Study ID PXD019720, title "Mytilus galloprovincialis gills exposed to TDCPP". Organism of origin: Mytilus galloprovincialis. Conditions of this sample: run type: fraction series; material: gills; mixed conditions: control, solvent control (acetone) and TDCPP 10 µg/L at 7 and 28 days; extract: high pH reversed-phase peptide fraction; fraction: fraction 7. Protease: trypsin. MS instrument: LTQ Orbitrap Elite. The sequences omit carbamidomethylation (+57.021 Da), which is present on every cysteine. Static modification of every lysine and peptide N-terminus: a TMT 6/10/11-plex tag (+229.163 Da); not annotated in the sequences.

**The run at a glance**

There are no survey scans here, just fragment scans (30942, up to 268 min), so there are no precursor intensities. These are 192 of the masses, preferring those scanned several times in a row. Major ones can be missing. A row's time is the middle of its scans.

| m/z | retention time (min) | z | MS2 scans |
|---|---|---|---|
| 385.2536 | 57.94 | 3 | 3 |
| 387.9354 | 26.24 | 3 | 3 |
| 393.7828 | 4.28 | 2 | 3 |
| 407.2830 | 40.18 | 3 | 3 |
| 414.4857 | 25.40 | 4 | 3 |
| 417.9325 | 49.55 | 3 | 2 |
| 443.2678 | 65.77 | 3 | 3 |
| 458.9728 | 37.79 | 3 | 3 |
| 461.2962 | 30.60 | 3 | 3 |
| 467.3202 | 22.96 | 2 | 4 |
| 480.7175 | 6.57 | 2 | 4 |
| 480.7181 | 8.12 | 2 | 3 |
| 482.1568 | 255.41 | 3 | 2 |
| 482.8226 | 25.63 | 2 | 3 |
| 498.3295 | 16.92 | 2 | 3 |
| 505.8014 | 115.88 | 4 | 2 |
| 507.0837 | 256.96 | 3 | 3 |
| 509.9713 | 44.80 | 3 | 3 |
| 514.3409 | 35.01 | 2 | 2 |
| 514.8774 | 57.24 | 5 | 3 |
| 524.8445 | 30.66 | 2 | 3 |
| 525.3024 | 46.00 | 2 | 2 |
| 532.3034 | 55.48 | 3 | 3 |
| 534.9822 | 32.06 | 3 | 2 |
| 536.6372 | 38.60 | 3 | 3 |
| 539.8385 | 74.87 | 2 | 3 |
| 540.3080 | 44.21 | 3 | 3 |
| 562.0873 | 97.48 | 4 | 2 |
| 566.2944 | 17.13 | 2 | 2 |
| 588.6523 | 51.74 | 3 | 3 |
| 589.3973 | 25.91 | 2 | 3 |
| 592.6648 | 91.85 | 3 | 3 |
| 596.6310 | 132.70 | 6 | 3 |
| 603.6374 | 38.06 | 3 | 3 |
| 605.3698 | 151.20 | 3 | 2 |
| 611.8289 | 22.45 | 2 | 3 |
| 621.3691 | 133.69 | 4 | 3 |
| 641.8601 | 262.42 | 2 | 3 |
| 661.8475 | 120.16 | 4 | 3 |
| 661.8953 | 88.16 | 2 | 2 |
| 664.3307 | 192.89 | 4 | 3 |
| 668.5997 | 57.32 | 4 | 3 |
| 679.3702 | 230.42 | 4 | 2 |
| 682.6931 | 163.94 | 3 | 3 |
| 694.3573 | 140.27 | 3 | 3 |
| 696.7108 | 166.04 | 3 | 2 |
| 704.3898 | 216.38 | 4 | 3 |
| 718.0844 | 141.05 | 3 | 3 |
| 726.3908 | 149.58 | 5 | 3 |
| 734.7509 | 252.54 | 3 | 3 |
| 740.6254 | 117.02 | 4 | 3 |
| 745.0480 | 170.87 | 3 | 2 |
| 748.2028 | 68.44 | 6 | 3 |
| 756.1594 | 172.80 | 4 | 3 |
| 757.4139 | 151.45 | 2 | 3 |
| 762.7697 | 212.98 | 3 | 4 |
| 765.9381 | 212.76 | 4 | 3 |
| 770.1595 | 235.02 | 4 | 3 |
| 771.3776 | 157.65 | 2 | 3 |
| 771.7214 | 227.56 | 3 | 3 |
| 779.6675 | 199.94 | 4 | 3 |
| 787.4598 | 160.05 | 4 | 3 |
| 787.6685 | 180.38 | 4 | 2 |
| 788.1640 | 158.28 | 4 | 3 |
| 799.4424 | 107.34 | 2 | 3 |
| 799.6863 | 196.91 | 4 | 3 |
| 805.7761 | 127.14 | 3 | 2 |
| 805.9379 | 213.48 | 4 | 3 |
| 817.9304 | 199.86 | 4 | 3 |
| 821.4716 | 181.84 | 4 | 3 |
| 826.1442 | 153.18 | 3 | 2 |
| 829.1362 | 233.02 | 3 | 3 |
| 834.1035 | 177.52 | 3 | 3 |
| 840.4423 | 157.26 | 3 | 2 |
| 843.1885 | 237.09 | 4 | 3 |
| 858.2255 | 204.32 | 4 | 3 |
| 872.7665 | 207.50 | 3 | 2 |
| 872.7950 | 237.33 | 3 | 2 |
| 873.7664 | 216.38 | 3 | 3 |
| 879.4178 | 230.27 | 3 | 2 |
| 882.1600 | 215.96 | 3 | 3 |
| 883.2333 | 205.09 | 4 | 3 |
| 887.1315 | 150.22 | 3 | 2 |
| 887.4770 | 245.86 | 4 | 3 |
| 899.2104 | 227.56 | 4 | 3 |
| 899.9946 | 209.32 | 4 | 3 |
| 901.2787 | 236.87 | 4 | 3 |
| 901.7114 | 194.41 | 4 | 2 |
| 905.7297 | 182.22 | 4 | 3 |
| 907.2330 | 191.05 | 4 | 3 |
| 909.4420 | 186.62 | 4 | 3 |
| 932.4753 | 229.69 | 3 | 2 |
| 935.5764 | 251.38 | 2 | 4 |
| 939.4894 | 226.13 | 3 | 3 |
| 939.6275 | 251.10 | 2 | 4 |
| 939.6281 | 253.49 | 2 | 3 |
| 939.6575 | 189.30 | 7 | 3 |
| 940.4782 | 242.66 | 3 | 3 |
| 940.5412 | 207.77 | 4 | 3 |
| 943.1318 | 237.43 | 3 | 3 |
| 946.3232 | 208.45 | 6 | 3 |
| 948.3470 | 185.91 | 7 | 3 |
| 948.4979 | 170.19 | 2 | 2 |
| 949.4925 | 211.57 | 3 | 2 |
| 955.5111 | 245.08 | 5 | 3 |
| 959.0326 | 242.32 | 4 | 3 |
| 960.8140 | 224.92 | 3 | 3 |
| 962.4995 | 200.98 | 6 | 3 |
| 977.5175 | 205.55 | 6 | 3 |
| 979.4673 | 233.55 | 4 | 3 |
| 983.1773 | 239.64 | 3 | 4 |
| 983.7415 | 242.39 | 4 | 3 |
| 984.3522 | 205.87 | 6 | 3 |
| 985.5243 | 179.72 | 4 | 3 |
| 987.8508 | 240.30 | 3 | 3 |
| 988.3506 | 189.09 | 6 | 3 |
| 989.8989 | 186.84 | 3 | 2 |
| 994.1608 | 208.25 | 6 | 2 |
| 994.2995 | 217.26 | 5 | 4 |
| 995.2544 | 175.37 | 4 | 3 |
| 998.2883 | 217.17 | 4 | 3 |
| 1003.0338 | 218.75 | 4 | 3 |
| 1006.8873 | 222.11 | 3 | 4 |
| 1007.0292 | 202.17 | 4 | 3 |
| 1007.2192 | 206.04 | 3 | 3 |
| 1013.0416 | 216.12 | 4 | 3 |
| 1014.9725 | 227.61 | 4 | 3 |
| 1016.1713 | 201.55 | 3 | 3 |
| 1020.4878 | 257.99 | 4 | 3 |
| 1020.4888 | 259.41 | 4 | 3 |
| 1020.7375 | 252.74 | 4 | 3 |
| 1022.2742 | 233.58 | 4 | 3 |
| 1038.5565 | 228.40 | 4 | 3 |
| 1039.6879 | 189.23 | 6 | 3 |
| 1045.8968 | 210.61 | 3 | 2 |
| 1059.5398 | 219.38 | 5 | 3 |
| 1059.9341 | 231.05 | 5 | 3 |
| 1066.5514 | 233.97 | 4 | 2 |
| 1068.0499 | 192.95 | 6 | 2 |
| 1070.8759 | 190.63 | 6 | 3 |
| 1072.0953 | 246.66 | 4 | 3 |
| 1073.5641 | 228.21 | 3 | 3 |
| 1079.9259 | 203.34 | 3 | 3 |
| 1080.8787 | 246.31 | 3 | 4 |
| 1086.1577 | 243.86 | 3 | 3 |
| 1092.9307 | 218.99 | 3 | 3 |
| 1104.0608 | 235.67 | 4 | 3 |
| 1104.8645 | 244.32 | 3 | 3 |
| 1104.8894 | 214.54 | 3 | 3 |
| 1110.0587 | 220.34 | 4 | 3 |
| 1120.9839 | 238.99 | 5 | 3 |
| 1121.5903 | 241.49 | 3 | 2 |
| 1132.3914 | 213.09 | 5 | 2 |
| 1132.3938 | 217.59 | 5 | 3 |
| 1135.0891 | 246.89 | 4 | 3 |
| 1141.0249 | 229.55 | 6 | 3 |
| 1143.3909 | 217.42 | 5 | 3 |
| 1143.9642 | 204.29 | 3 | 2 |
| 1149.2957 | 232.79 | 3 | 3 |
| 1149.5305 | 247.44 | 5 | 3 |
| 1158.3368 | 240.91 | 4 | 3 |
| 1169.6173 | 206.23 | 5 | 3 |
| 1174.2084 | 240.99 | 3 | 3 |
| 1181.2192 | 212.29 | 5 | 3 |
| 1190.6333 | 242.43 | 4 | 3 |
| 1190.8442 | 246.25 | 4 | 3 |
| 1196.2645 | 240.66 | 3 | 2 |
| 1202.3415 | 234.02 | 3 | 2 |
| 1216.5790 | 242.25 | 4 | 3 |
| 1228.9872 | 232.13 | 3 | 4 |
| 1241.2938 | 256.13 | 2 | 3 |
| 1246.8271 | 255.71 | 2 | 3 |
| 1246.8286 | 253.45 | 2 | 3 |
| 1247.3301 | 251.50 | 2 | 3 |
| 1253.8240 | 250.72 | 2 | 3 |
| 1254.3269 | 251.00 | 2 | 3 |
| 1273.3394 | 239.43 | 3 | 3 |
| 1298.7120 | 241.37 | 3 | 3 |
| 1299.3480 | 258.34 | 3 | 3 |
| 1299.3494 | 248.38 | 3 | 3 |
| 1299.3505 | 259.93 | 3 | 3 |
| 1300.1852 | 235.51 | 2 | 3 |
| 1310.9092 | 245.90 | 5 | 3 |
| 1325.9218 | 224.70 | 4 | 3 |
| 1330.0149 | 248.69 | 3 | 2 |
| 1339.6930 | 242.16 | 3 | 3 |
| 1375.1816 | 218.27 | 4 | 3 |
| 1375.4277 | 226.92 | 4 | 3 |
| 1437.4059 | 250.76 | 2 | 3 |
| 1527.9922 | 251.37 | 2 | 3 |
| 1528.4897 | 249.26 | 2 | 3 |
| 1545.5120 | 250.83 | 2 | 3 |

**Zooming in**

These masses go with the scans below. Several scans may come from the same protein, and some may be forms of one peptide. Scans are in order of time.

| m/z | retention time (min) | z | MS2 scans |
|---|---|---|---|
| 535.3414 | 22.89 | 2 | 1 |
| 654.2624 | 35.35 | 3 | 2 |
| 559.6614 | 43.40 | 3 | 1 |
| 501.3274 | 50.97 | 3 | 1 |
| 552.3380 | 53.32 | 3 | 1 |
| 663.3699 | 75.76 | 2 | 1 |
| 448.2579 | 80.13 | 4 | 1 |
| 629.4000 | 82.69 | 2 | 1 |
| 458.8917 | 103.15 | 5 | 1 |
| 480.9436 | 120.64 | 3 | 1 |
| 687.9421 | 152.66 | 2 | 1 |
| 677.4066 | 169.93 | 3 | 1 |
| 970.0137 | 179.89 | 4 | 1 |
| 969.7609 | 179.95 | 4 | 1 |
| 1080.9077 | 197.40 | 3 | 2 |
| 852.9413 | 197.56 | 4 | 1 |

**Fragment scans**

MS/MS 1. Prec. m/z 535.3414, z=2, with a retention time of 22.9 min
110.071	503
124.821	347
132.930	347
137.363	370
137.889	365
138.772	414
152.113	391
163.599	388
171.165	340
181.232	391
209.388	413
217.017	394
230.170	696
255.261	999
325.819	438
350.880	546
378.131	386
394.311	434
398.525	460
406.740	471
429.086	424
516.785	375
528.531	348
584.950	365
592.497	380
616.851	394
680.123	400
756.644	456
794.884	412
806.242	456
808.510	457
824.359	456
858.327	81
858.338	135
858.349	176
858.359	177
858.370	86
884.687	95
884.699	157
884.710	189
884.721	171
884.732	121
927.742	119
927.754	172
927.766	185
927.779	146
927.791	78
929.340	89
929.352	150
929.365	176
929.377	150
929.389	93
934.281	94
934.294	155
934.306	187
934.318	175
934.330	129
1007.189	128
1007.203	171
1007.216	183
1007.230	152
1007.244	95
Fragment ions: no ion series assigned
Candidate peptides: not identified

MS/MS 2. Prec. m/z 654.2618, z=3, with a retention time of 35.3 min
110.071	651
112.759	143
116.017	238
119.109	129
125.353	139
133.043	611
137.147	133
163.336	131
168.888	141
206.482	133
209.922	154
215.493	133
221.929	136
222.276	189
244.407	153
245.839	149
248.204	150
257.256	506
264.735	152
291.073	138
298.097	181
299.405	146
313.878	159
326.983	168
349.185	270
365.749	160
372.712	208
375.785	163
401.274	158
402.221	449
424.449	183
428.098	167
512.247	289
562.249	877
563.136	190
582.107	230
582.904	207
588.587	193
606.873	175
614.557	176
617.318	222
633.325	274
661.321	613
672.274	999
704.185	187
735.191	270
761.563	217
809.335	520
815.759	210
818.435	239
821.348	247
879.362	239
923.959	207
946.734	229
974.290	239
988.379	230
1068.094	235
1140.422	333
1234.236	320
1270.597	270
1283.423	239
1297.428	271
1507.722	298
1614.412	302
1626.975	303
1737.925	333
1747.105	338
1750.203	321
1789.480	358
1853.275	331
Fragment ions:
y3	349.19
y4	512.25
y5	672.27
y6	809.34
y9	1140.42
b2	402.22
b3	562.25
b4	661.32
b5	821.35
y10-NH3	1283.42
a4	633.33
imm. H	110.07
imm. C(cam)	133.04
Candidate peptides:
1. GDCVCGNCHCYSSR [0.99]
From: Integrin beta 1 (MGAL_10B078664, A0A8B6HA96)

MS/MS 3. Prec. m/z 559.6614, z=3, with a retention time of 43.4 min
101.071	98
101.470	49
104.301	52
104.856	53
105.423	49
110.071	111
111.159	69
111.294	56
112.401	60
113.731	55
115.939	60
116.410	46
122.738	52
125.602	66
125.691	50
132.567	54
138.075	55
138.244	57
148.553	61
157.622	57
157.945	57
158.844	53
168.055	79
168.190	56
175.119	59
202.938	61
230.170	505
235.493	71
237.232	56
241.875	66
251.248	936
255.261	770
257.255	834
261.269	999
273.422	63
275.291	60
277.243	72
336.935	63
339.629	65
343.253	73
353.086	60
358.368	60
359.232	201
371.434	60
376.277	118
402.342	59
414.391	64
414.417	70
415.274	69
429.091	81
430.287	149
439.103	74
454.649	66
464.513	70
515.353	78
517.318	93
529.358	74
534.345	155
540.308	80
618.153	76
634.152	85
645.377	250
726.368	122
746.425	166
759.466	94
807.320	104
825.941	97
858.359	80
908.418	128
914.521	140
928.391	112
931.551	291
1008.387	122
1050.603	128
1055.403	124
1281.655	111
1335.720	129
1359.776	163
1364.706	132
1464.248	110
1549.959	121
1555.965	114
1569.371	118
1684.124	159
Fragment ions:
y1	175.12
y6	931.55
b1	343.25
b2	430.29
b3	517.32
b4	645.38
b5	746.43
y2-NH3	515.35
y6-NH3	914.52
imm. Q	101.07
whole tag	230.17
Candidate peptides:
1. ISSQTPTSNKR [0.90]
From: Uncharacterized protein (MGAL_10B039879, A0A8B6FMT3)

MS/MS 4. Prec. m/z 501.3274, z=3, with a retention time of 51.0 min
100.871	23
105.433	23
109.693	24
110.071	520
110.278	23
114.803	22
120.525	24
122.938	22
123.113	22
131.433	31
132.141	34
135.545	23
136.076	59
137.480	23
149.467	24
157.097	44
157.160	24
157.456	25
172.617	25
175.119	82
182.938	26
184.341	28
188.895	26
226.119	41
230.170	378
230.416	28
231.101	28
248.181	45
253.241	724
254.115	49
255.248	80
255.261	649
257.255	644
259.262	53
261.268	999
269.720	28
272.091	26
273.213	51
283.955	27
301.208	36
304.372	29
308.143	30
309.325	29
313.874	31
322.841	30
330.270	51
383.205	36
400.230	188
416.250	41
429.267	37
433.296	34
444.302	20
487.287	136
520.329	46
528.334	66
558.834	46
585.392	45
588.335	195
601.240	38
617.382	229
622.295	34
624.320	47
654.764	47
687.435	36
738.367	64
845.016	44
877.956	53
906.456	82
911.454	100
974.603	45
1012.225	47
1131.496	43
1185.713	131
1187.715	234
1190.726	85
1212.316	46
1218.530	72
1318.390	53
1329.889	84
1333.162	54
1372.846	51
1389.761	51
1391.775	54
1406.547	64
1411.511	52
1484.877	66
Fragment ions:
y2	433.30
y3	520.33
y4	617.38
b1	301.21
b3	429.27
b4	528.33
a1	273.21
whole tag	230.17
Candidate peptides:
1. AAGVKPSGK [0.90]
From: Replication factor C subunit 1 (MGAL_10B069900, A0A8B6G9Q1)

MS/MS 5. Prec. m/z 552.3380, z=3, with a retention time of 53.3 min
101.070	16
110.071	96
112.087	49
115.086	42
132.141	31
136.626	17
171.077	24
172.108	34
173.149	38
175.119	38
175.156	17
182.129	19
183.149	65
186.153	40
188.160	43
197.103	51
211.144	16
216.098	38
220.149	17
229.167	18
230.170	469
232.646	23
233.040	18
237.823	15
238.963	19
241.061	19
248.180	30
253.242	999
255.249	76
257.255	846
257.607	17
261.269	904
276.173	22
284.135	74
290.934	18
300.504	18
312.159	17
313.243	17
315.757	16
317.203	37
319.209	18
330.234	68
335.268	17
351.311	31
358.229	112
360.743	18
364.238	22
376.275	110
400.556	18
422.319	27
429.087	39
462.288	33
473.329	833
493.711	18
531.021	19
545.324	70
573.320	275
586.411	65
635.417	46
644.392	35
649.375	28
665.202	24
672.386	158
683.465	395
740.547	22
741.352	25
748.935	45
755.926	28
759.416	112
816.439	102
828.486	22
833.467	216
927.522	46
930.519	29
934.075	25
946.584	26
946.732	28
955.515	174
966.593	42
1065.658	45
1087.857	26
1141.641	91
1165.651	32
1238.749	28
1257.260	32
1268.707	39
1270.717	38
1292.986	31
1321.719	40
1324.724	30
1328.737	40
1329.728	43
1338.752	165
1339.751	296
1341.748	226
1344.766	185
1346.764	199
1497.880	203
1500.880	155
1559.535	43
Fragment ions:
y1	376.28
y2	473.33
y3	586.41
y4	683.47
b1	358.23
b3	573.32
b4	672.39
b5	759.42
b6	816.44
y7-NH3	966.59
y8-NH3	1065.66
b7-NH3	955.52
b9-NH3	1165.65
a1	330.23
a3	545.32
a4	644.39
imm. Q	101.07
imm. R-NH3	112.09
whole tag	230.17
Candidate peptides:
1. QSQVSGRPLPK [0.99]
From: Uncharacterized protein (MGAL_10B086313, A0A8B6H7L9)

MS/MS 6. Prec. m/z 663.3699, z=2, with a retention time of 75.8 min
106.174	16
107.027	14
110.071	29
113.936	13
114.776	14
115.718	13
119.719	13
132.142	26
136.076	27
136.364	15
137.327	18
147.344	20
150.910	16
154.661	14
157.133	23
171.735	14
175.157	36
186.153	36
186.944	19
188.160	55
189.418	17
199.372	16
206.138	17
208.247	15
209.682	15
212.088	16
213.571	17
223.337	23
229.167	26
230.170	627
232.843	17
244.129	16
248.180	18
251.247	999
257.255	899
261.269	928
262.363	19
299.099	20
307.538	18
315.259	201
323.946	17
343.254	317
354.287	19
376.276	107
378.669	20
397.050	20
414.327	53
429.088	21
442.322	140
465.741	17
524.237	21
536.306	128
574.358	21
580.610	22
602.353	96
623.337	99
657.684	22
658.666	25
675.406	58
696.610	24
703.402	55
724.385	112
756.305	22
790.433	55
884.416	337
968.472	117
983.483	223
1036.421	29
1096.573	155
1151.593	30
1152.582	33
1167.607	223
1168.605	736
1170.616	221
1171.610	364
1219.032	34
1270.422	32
Fragment ions:
y1	376.28
y2	536.31
y3	623.34
y4	724.39
y5	884.42
y6	983.48
b1	343.25
b2	442.32
b3	602.35
b4	703.40
b5	790.43
a1	315.26
a2	414.33
a3	574.36
a4	675.41
whole tag	230.17
Candidate peptides:
1. LVCTSCK [0.99]
From: Brain tumor protein (MGAL_10B029745, A0A8B6DBJ6)

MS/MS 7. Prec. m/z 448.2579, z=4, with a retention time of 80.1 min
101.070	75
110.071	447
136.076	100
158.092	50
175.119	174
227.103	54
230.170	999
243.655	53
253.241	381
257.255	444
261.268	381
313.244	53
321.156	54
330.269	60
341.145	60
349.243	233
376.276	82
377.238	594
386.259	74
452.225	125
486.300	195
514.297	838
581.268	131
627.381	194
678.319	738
Fragment ions:
y1	175.12
y3	452.23
y4	581.27
y5	678.32
b1	377.24
b2	514.30
b3	627.38
y1-NH3	158.09
y2-NH3	321.16
a1	349.24
a2	486.30
internal-PE	227.10
internal-PEN	341.15
imm. Q	101.07
imm. H	110.07
imm. Y	136.08
whole tag	230.17
Candidate peptides:
1. FHLQKPENYR [0.99]
From: Uncharacterized protein (MGAL_10B086313, A0A8B6H7L9)

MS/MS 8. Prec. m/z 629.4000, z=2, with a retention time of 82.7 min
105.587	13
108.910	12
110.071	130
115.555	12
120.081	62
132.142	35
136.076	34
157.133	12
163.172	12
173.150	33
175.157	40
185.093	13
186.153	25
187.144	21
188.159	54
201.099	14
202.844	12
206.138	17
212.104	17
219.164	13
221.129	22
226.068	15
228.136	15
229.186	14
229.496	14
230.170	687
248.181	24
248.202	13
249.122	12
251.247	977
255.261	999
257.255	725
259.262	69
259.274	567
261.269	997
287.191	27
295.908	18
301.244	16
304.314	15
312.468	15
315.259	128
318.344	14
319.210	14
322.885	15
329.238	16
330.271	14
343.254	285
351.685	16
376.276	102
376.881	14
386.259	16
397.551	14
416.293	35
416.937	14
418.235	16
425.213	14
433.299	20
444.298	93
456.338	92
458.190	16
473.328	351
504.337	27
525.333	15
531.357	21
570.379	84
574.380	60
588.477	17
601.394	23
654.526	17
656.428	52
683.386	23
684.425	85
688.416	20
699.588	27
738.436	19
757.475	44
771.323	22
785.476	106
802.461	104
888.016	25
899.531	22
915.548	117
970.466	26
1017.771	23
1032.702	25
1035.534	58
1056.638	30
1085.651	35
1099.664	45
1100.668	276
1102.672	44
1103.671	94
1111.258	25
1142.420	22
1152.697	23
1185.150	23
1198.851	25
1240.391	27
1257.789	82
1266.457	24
Fragment ions:
y1	376.28
y2	473.33
y3	574.38
y4	688.42
y5	802.46
y6	915.55
b1	343.25
b2	456.34
b3	570.38
b4	684.43
b5	785.48
a1	315.26
a4	656.43
a5	757.48
p	1257.79
whole tag	230.17
Candidate peptides:
1. LINNTPK [0.99]
From: Brain tumor protein (MGAL_10B029745, A0A8B6DBJ6)

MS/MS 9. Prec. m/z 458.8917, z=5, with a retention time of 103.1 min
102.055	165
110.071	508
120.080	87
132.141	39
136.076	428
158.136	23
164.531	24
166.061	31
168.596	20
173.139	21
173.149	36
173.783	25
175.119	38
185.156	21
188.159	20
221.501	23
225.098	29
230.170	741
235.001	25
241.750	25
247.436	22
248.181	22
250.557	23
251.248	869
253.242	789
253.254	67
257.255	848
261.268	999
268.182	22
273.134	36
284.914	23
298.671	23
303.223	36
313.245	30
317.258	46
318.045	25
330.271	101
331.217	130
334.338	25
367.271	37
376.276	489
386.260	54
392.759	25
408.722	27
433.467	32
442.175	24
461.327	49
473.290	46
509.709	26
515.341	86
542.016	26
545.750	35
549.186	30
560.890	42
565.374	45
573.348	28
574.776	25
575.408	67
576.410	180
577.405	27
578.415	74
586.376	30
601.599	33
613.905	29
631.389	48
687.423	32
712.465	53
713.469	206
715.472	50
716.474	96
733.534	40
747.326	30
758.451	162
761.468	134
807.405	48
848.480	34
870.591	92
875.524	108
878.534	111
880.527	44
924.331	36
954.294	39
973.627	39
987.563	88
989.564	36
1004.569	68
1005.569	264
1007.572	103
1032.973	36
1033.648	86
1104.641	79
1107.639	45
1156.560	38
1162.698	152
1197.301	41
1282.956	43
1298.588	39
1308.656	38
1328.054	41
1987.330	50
Fragment ions:
y1	376.28
y2	733.53
y2++	367.27
y3	870.59
y4	1033.65
y5	1162.70
y6++	631.39
b1	331.22
b5++	515.34
a1	303.22
internal-LKD	586.38
imm. E	102.06
imm. H	110.07
imm. Y	136.08
whole tag	230.17
Candidate peptides:
1. TLKDLVEYHKK [0.99]
From: Uncharacterized protein (MGAL_10B086313, A0A8B6H7L9)

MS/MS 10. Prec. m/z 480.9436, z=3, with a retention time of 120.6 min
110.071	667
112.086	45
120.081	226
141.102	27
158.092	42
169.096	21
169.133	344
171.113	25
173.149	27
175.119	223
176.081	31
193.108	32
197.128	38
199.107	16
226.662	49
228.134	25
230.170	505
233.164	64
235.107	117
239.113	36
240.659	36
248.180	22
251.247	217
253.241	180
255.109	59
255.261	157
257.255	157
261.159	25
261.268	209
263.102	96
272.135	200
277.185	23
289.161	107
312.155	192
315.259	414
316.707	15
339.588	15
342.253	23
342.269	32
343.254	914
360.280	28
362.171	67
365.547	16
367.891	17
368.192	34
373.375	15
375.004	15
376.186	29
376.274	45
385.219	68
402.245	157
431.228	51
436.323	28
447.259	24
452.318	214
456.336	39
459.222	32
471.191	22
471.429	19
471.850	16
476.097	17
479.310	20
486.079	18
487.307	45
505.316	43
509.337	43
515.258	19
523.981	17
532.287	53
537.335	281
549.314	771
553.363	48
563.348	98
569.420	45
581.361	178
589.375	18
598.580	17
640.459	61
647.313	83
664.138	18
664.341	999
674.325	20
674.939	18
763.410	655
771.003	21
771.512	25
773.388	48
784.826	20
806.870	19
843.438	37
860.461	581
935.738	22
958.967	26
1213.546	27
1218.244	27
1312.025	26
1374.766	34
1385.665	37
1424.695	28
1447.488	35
Fragment ions:
y1	175.12
y2	289.16
y3	402.25
y4	549.31
y5	664.34
y6	763.41
y7	860.46
b1	343.25
b2++	240.66
b3	581.36
y1-NH3	158.09
y2-NH3	272.14
y3-NH3	385.22
y4-NH3	532.29
y5-NH3	647.31
y7-NH3	843.44
b3-H2O	563.35
a1	315.26
a2	452.32
a3	553.36
internal-PV-CO	169.13
internal-TP-CO	171.11
internal-PV	197.13
internal-TP	199.11
internal-LN	228.13
internal-FL-CO	233.16
internal-DF-CO	235.11
internal-HT	239.11
internal-FL	261.16
internal-DF	263.10
internal-PVD	312.16
internal-VDF	362.17
internal-DFL	376.19
internal-PVDF	459.22
imm. H	110.07
imm. R-NH3	112.09
imm. F	120.08
whole tag	230.17
Candidate peptides:
1. LHTPVDFLNR [0.99]
From: Methyltransferase type 11 domain-containing protein (MGAL_10B049670, A0A8B6H7Z8)

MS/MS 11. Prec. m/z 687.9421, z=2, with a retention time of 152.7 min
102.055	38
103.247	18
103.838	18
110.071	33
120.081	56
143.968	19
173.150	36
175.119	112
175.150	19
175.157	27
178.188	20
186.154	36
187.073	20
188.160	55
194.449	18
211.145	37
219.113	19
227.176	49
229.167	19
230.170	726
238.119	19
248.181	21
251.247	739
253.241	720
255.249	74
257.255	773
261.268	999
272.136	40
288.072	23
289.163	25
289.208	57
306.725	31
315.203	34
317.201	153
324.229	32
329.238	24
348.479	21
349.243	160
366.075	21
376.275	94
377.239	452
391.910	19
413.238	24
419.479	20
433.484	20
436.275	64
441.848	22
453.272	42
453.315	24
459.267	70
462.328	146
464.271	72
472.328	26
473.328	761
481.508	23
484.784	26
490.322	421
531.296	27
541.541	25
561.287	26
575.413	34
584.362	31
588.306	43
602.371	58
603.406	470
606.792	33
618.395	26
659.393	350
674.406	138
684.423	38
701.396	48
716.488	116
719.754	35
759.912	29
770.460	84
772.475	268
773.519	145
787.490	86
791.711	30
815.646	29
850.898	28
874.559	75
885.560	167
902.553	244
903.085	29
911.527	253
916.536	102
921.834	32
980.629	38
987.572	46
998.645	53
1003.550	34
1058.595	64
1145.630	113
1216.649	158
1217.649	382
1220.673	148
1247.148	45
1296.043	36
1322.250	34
Fragment ions:
y1	376.28
y2	473.33
y3	602.37
y4	659.39
y5	772.48
y6	885.56
y7	998.65
b1	377.24
b2	490.32
b3	603.41
b4	716.49
b5	773.52
b6	902.55
y3-H2O	584.36
y7-H2O	980.63
a1	349.24
a2	462.33
a3	575.41
a6	874.56
internal-IIGE	413.24
imm. E	102.06
imm. F	120.08
whole tag	230.17
Candidate peptides:
1. FIIIGEPK [0.99]
From: Uncharacterized protein (MGAL_10B086313, A0A8B6H7L9)

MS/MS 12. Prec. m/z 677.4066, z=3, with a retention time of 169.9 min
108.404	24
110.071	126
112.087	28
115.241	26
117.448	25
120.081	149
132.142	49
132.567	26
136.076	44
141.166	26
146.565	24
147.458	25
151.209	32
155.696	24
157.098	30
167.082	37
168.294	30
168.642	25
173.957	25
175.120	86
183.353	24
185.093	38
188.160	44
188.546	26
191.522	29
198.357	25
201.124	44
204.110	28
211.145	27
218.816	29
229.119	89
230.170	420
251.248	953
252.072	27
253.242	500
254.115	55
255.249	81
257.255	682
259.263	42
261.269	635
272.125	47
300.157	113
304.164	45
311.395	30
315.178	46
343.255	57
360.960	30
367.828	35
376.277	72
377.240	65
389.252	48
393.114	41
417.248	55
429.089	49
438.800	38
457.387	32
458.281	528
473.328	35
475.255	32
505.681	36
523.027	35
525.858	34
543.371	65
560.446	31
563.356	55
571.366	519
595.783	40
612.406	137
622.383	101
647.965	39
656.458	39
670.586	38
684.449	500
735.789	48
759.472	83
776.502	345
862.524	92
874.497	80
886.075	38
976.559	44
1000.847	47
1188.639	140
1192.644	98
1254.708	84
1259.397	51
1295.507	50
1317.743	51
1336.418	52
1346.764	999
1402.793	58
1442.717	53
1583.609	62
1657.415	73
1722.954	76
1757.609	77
Fragment ions:
y1	175.12
y4	776.50
y10	1346.76
b1	343.26
b2	458.28
b3	571.37
b4	684.45
b10	1254.71
y3-NH3	612.41
y4-NH3	759.47
y5-NH3	874.50
a3	543.37
a4	656.46
internal-PSS-H2O	254.12
internal-PSS	272.13
internal-ALD	300.16
imm. R-NH3	112.09
imm. F	120.08
whole tag	230.17
Candidate peptides:
1. LDLIPSSALDFPKR [0.90]
From: a variant or close relative of Methyltransferase type 11 domain-containing protein (MGAL_10B049670, A0A8B6H7Z8)

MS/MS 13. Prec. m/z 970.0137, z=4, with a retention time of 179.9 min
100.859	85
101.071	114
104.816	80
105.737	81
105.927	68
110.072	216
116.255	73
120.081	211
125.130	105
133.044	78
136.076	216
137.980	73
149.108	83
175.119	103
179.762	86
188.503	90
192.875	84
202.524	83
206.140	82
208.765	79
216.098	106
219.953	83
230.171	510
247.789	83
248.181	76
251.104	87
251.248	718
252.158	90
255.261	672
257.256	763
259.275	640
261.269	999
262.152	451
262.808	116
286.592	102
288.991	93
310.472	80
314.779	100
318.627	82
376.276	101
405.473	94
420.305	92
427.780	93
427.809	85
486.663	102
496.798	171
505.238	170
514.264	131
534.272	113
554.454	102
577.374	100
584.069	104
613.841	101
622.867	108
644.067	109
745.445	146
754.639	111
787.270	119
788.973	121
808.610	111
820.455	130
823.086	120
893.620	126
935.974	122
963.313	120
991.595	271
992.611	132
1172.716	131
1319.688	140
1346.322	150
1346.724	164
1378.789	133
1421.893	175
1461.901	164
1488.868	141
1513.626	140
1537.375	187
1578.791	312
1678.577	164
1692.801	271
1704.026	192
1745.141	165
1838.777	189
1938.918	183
Fragment ions:
y1	175.12
y2	262.15
y4	505.24
y9	1346.72
y12	1692.80
y14	1938.92
b4	991.60
b9	1488.87
imm. Q	101.07
imm. F	120.08
imm. C(cam)	133.04
imm. Y	136.08
whole tag	230.17
Candidate peptides:
1. KFQEVIGIDYSQAFVDACQQLKDQDSR isolated at M+1 [0.75]
From: Methyltransferase type 11 domain-containing protein (MGAL_10B049670, A0A8B6H7Z8), if the peptide is right

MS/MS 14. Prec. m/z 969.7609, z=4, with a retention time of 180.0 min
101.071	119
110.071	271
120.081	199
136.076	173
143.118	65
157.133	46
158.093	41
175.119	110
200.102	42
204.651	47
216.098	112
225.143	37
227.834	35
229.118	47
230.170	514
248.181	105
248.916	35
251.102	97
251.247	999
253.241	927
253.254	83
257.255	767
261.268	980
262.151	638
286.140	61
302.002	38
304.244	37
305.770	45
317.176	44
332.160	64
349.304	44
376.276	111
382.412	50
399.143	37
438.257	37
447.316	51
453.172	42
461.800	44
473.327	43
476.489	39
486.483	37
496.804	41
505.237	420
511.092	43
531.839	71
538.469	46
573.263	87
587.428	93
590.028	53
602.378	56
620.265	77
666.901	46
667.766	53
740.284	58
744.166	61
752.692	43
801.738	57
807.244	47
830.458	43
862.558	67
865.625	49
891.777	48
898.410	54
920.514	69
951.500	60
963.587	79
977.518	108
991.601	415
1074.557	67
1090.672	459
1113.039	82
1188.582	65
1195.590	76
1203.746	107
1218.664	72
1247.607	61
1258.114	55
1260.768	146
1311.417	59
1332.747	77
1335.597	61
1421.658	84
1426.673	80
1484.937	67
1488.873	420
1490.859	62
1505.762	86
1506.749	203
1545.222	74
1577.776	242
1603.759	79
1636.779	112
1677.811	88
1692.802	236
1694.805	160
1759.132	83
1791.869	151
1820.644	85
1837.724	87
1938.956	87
Fragment ions:
y1	175.12
y2	262.15
y4	505.24
y5	620.27
y6	977.52
y8	1218.66
y10	1506.75
y11	1577.78
y12	1692.80
y13	1791.87
y14	1938.96
y17++	1113.04
y21+++	891.78
b1	587.43
b3	862.56
b4	991.60
b5	1090.67
b6	1203.75
b6++	602.38
b7	1260.77
b9	1488.87
y1-NH3	158.09
y26-NH3++	1636.78
internal-GID	286.14
imm. Q	101.07
imm. F	120.08
imm. Y	136.08
whole tag	230.17
Candidate peptides:
1. KFQEVIGIDYSQAFVDACQQLKDQDSR [0.99]
From: Methyltransferase type 11 domain-containing protein (MGAL_10B049670, A0A8B6H7Z8)

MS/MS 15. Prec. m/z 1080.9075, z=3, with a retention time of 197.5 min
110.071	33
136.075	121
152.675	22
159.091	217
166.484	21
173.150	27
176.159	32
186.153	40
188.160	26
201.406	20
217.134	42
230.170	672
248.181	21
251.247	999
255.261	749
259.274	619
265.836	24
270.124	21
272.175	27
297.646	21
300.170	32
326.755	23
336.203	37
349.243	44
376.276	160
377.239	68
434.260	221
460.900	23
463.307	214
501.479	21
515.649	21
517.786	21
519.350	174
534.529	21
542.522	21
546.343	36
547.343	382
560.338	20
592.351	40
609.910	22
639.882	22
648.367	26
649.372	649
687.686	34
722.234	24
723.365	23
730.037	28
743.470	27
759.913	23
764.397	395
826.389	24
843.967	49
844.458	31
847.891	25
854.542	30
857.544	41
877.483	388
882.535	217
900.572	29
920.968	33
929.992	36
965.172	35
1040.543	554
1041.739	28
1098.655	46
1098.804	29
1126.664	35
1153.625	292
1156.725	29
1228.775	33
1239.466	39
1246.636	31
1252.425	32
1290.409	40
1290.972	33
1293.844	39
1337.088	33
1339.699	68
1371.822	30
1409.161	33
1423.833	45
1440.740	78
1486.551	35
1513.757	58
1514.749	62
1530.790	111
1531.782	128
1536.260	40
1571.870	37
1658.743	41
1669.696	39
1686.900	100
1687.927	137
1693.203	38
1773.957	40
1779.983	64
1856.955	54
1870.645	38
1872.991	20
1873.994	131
Fragment ions:
y1	376.28
y2	463.31
y3	592.35
y4	649.37
y5	764.40
y6	877.48
y7	1040.54
y8	1153.63
y9	1339.70
y10	1440.74
b1	377.24
b2	434.26
b3	547.34
b5	743.47
b12	1571.87
b13	1686.90
b13++	843.97
b6-NH3	882.54
b8-NH3	1126.66
a1	349.24
a3	519.35
internal-WI-CO	272.18
internal-WI	300.17
imm. Y	136.08
imm. W	159.09
whole tag	230.17
Candidate peptides:
1. FGIPVRPFINSNDNTWIYLDGESK [0.99]
From: Amine oxidase domain-containing protein (MGAL_10B084711, A0A8B6G0D3)

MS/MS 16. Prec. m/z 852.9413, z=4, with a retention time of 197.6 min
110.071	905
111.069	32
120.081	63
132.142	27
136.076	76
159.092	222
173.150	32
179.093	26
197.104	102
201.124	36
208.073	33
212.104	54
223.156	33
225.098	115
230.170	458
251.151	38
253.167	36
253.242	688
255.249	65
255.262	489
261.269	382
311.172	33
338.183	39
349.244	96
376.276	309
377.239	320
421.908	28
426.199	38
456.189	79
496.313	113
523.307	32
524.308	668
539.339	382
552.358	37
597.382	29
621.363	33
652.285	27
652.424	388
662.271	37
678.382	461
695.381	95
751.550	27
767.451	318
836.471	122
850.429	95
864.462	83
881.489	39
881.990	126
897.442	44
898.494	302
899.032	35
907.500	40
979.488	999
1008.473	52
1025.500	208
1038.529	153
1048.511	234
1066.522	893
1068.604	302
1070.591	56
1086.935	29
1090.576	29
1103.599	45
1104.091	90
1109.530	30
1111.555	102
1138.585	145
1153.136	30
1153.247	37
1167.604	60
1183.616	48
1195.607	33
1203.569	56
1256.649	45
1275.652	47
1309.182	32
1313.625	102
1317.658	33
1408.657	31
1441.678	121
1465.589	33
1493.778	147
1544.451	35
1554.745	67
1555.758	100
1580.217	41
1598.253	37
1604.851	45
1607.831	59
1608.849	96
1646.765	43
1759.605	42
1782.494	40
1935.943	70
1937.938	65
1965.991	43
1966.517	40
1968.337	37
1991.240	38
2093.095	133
Fragment ions:
y1	376.28
y2	539.34
y3	652.42
y4	767.45
y5	898.49
y7	1068.60
y8	1183.62
y11	1493.78
y13++	881.99
y16	2093.10
y17++	1103.60
b1	377.24
b2	524.31
b3	621.36
b4	678.38
b5	864.46
b6	979.49
b7	1066.52
y16-NH3++	1038.53
b7-H2O	1048.51
a1	349.24
a2	496.31
a5	836.47
internal-SH-CO	197.10
internal-PN	212.10
internal-HL-CO	223.16
internal-SH	225.10
internal-HL	251.15
internal-PNV	311.17
internal-SHL	338.18
internal-PNVD	426.20
internal-PGWD	456.19
imm. H	110.07
imm. F	120.08
imm. Y	136.08
imm. W	159.09
whole tag	230.17
Candidate peptides:
1. FFPGWDSHLQSDIRPNVDGIMDLYK [0.99]
From: Amine oxidase domain-containing protein (MGAL_10B084711, A0A8B6G0D3)

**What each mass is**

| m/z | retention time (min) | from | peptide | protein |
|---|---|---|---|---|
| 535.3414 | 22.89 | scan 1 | not assigned | - |
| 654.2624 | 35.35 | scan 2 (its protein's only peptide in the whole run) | GDCVCGNCHCYSSR | Integrin beta 1 (A0A8B6HA96) (rests on one peptide) |
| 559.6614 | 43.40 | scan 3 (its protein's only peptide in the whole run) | ISSQTPTSNKR | Uncharacterized protein (A0A8B6FMT3) (rests on one peptide) |
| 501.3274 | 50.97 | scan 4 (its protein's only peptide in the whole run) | AAGVKPSGK | Replication factor C subunit 1 (A0A8B6G9Q1) (rests on one peptide) |
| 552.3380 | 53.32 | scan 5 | QSQVSGRPLPK | Uncharacterized protein (A0A8B6H7L9) |
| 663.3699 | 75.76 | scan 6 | LVCTSCK | Brain tumor protein (A0A8B6DBJ6) |
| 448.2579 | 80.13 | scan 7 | FHLQKPENYR | Uncharacterized protein (A0A8B6H7L9) |
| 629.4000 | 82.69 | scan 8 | LINNTPK | Brain tumor protein (A0A8B6DBJ6) |
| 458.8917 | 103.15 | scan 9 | TLKDLVEYHKK | Uncharacterized protein (A0A8B6H7L9) |
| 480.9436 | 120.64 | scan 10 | LHTPVDFLNR | Methyltransferase type 11 domain-containing protein (A0A8B6H7Z8) |
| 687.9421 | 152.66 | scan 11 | FIIIGEPK | Uncharacterized protein (A0A8B6H7L9) |
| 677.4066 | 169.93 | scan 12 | LDLIPSSALDFPKR | a variant or close relative of Methyltransferase type 11 domain-containing protein (A0A8B6H7Z8) |
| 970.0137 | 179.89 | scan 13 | KFQEVIGIDYSQAFVDACQQLKDQDSR isolated at M+1 (uncertain) | Methyltransferase type 11 domain-containing protein (A0A8B6H7Z8), if the peptide is right |
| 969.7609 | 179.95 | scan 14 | KFQEVIGIDYSQAFVDACQQLKDQDSR | Methyltransferase type 11 domain-containing protein (A0A8B6H7Z8) |
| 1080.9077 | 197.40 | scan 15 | FGIPVRPFINSNDNTWIYLDGESK | Amine oxidase domain-containing protein (A0A8B6G0D3) |
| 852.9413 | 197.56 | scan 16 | FFPGWDSHLQSDIRPNVDGIMDLYK | Amine oxidase domain-containing protein (A0A8B6G0D3) |

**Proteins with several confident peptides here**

- Scans 5, 7, 9 and 11: 4 peptides of Uncharacterized protein (MGAL_10B086313, A0A8B6H7L9). These scans cover residues 215-224, 925-932, 936-946 and 1067-1077 of its 1097 residues.
- Scans 6 and 8: 2 peptides of Brain tumor protein (MGAL_10B029745, A0A8B6DBJ6). These scans cover residues 106-112 and 335-341 of its 909 residues.
- Scans 10, 12 and 14: 3 peptides of Methyltransferase type 11 domain-containing protein (MGAL_10B049670, A0A8B6H7Z8) or of its close relatives. Scan 13 may belong here too.
- Scans 15 and 16: 2 peptides of Amine oxidase domain-containing protein (MGAL_10B084711, A0A8B6G0D3). These scans cover residues 166-189 and 206-230 of its 583 residues.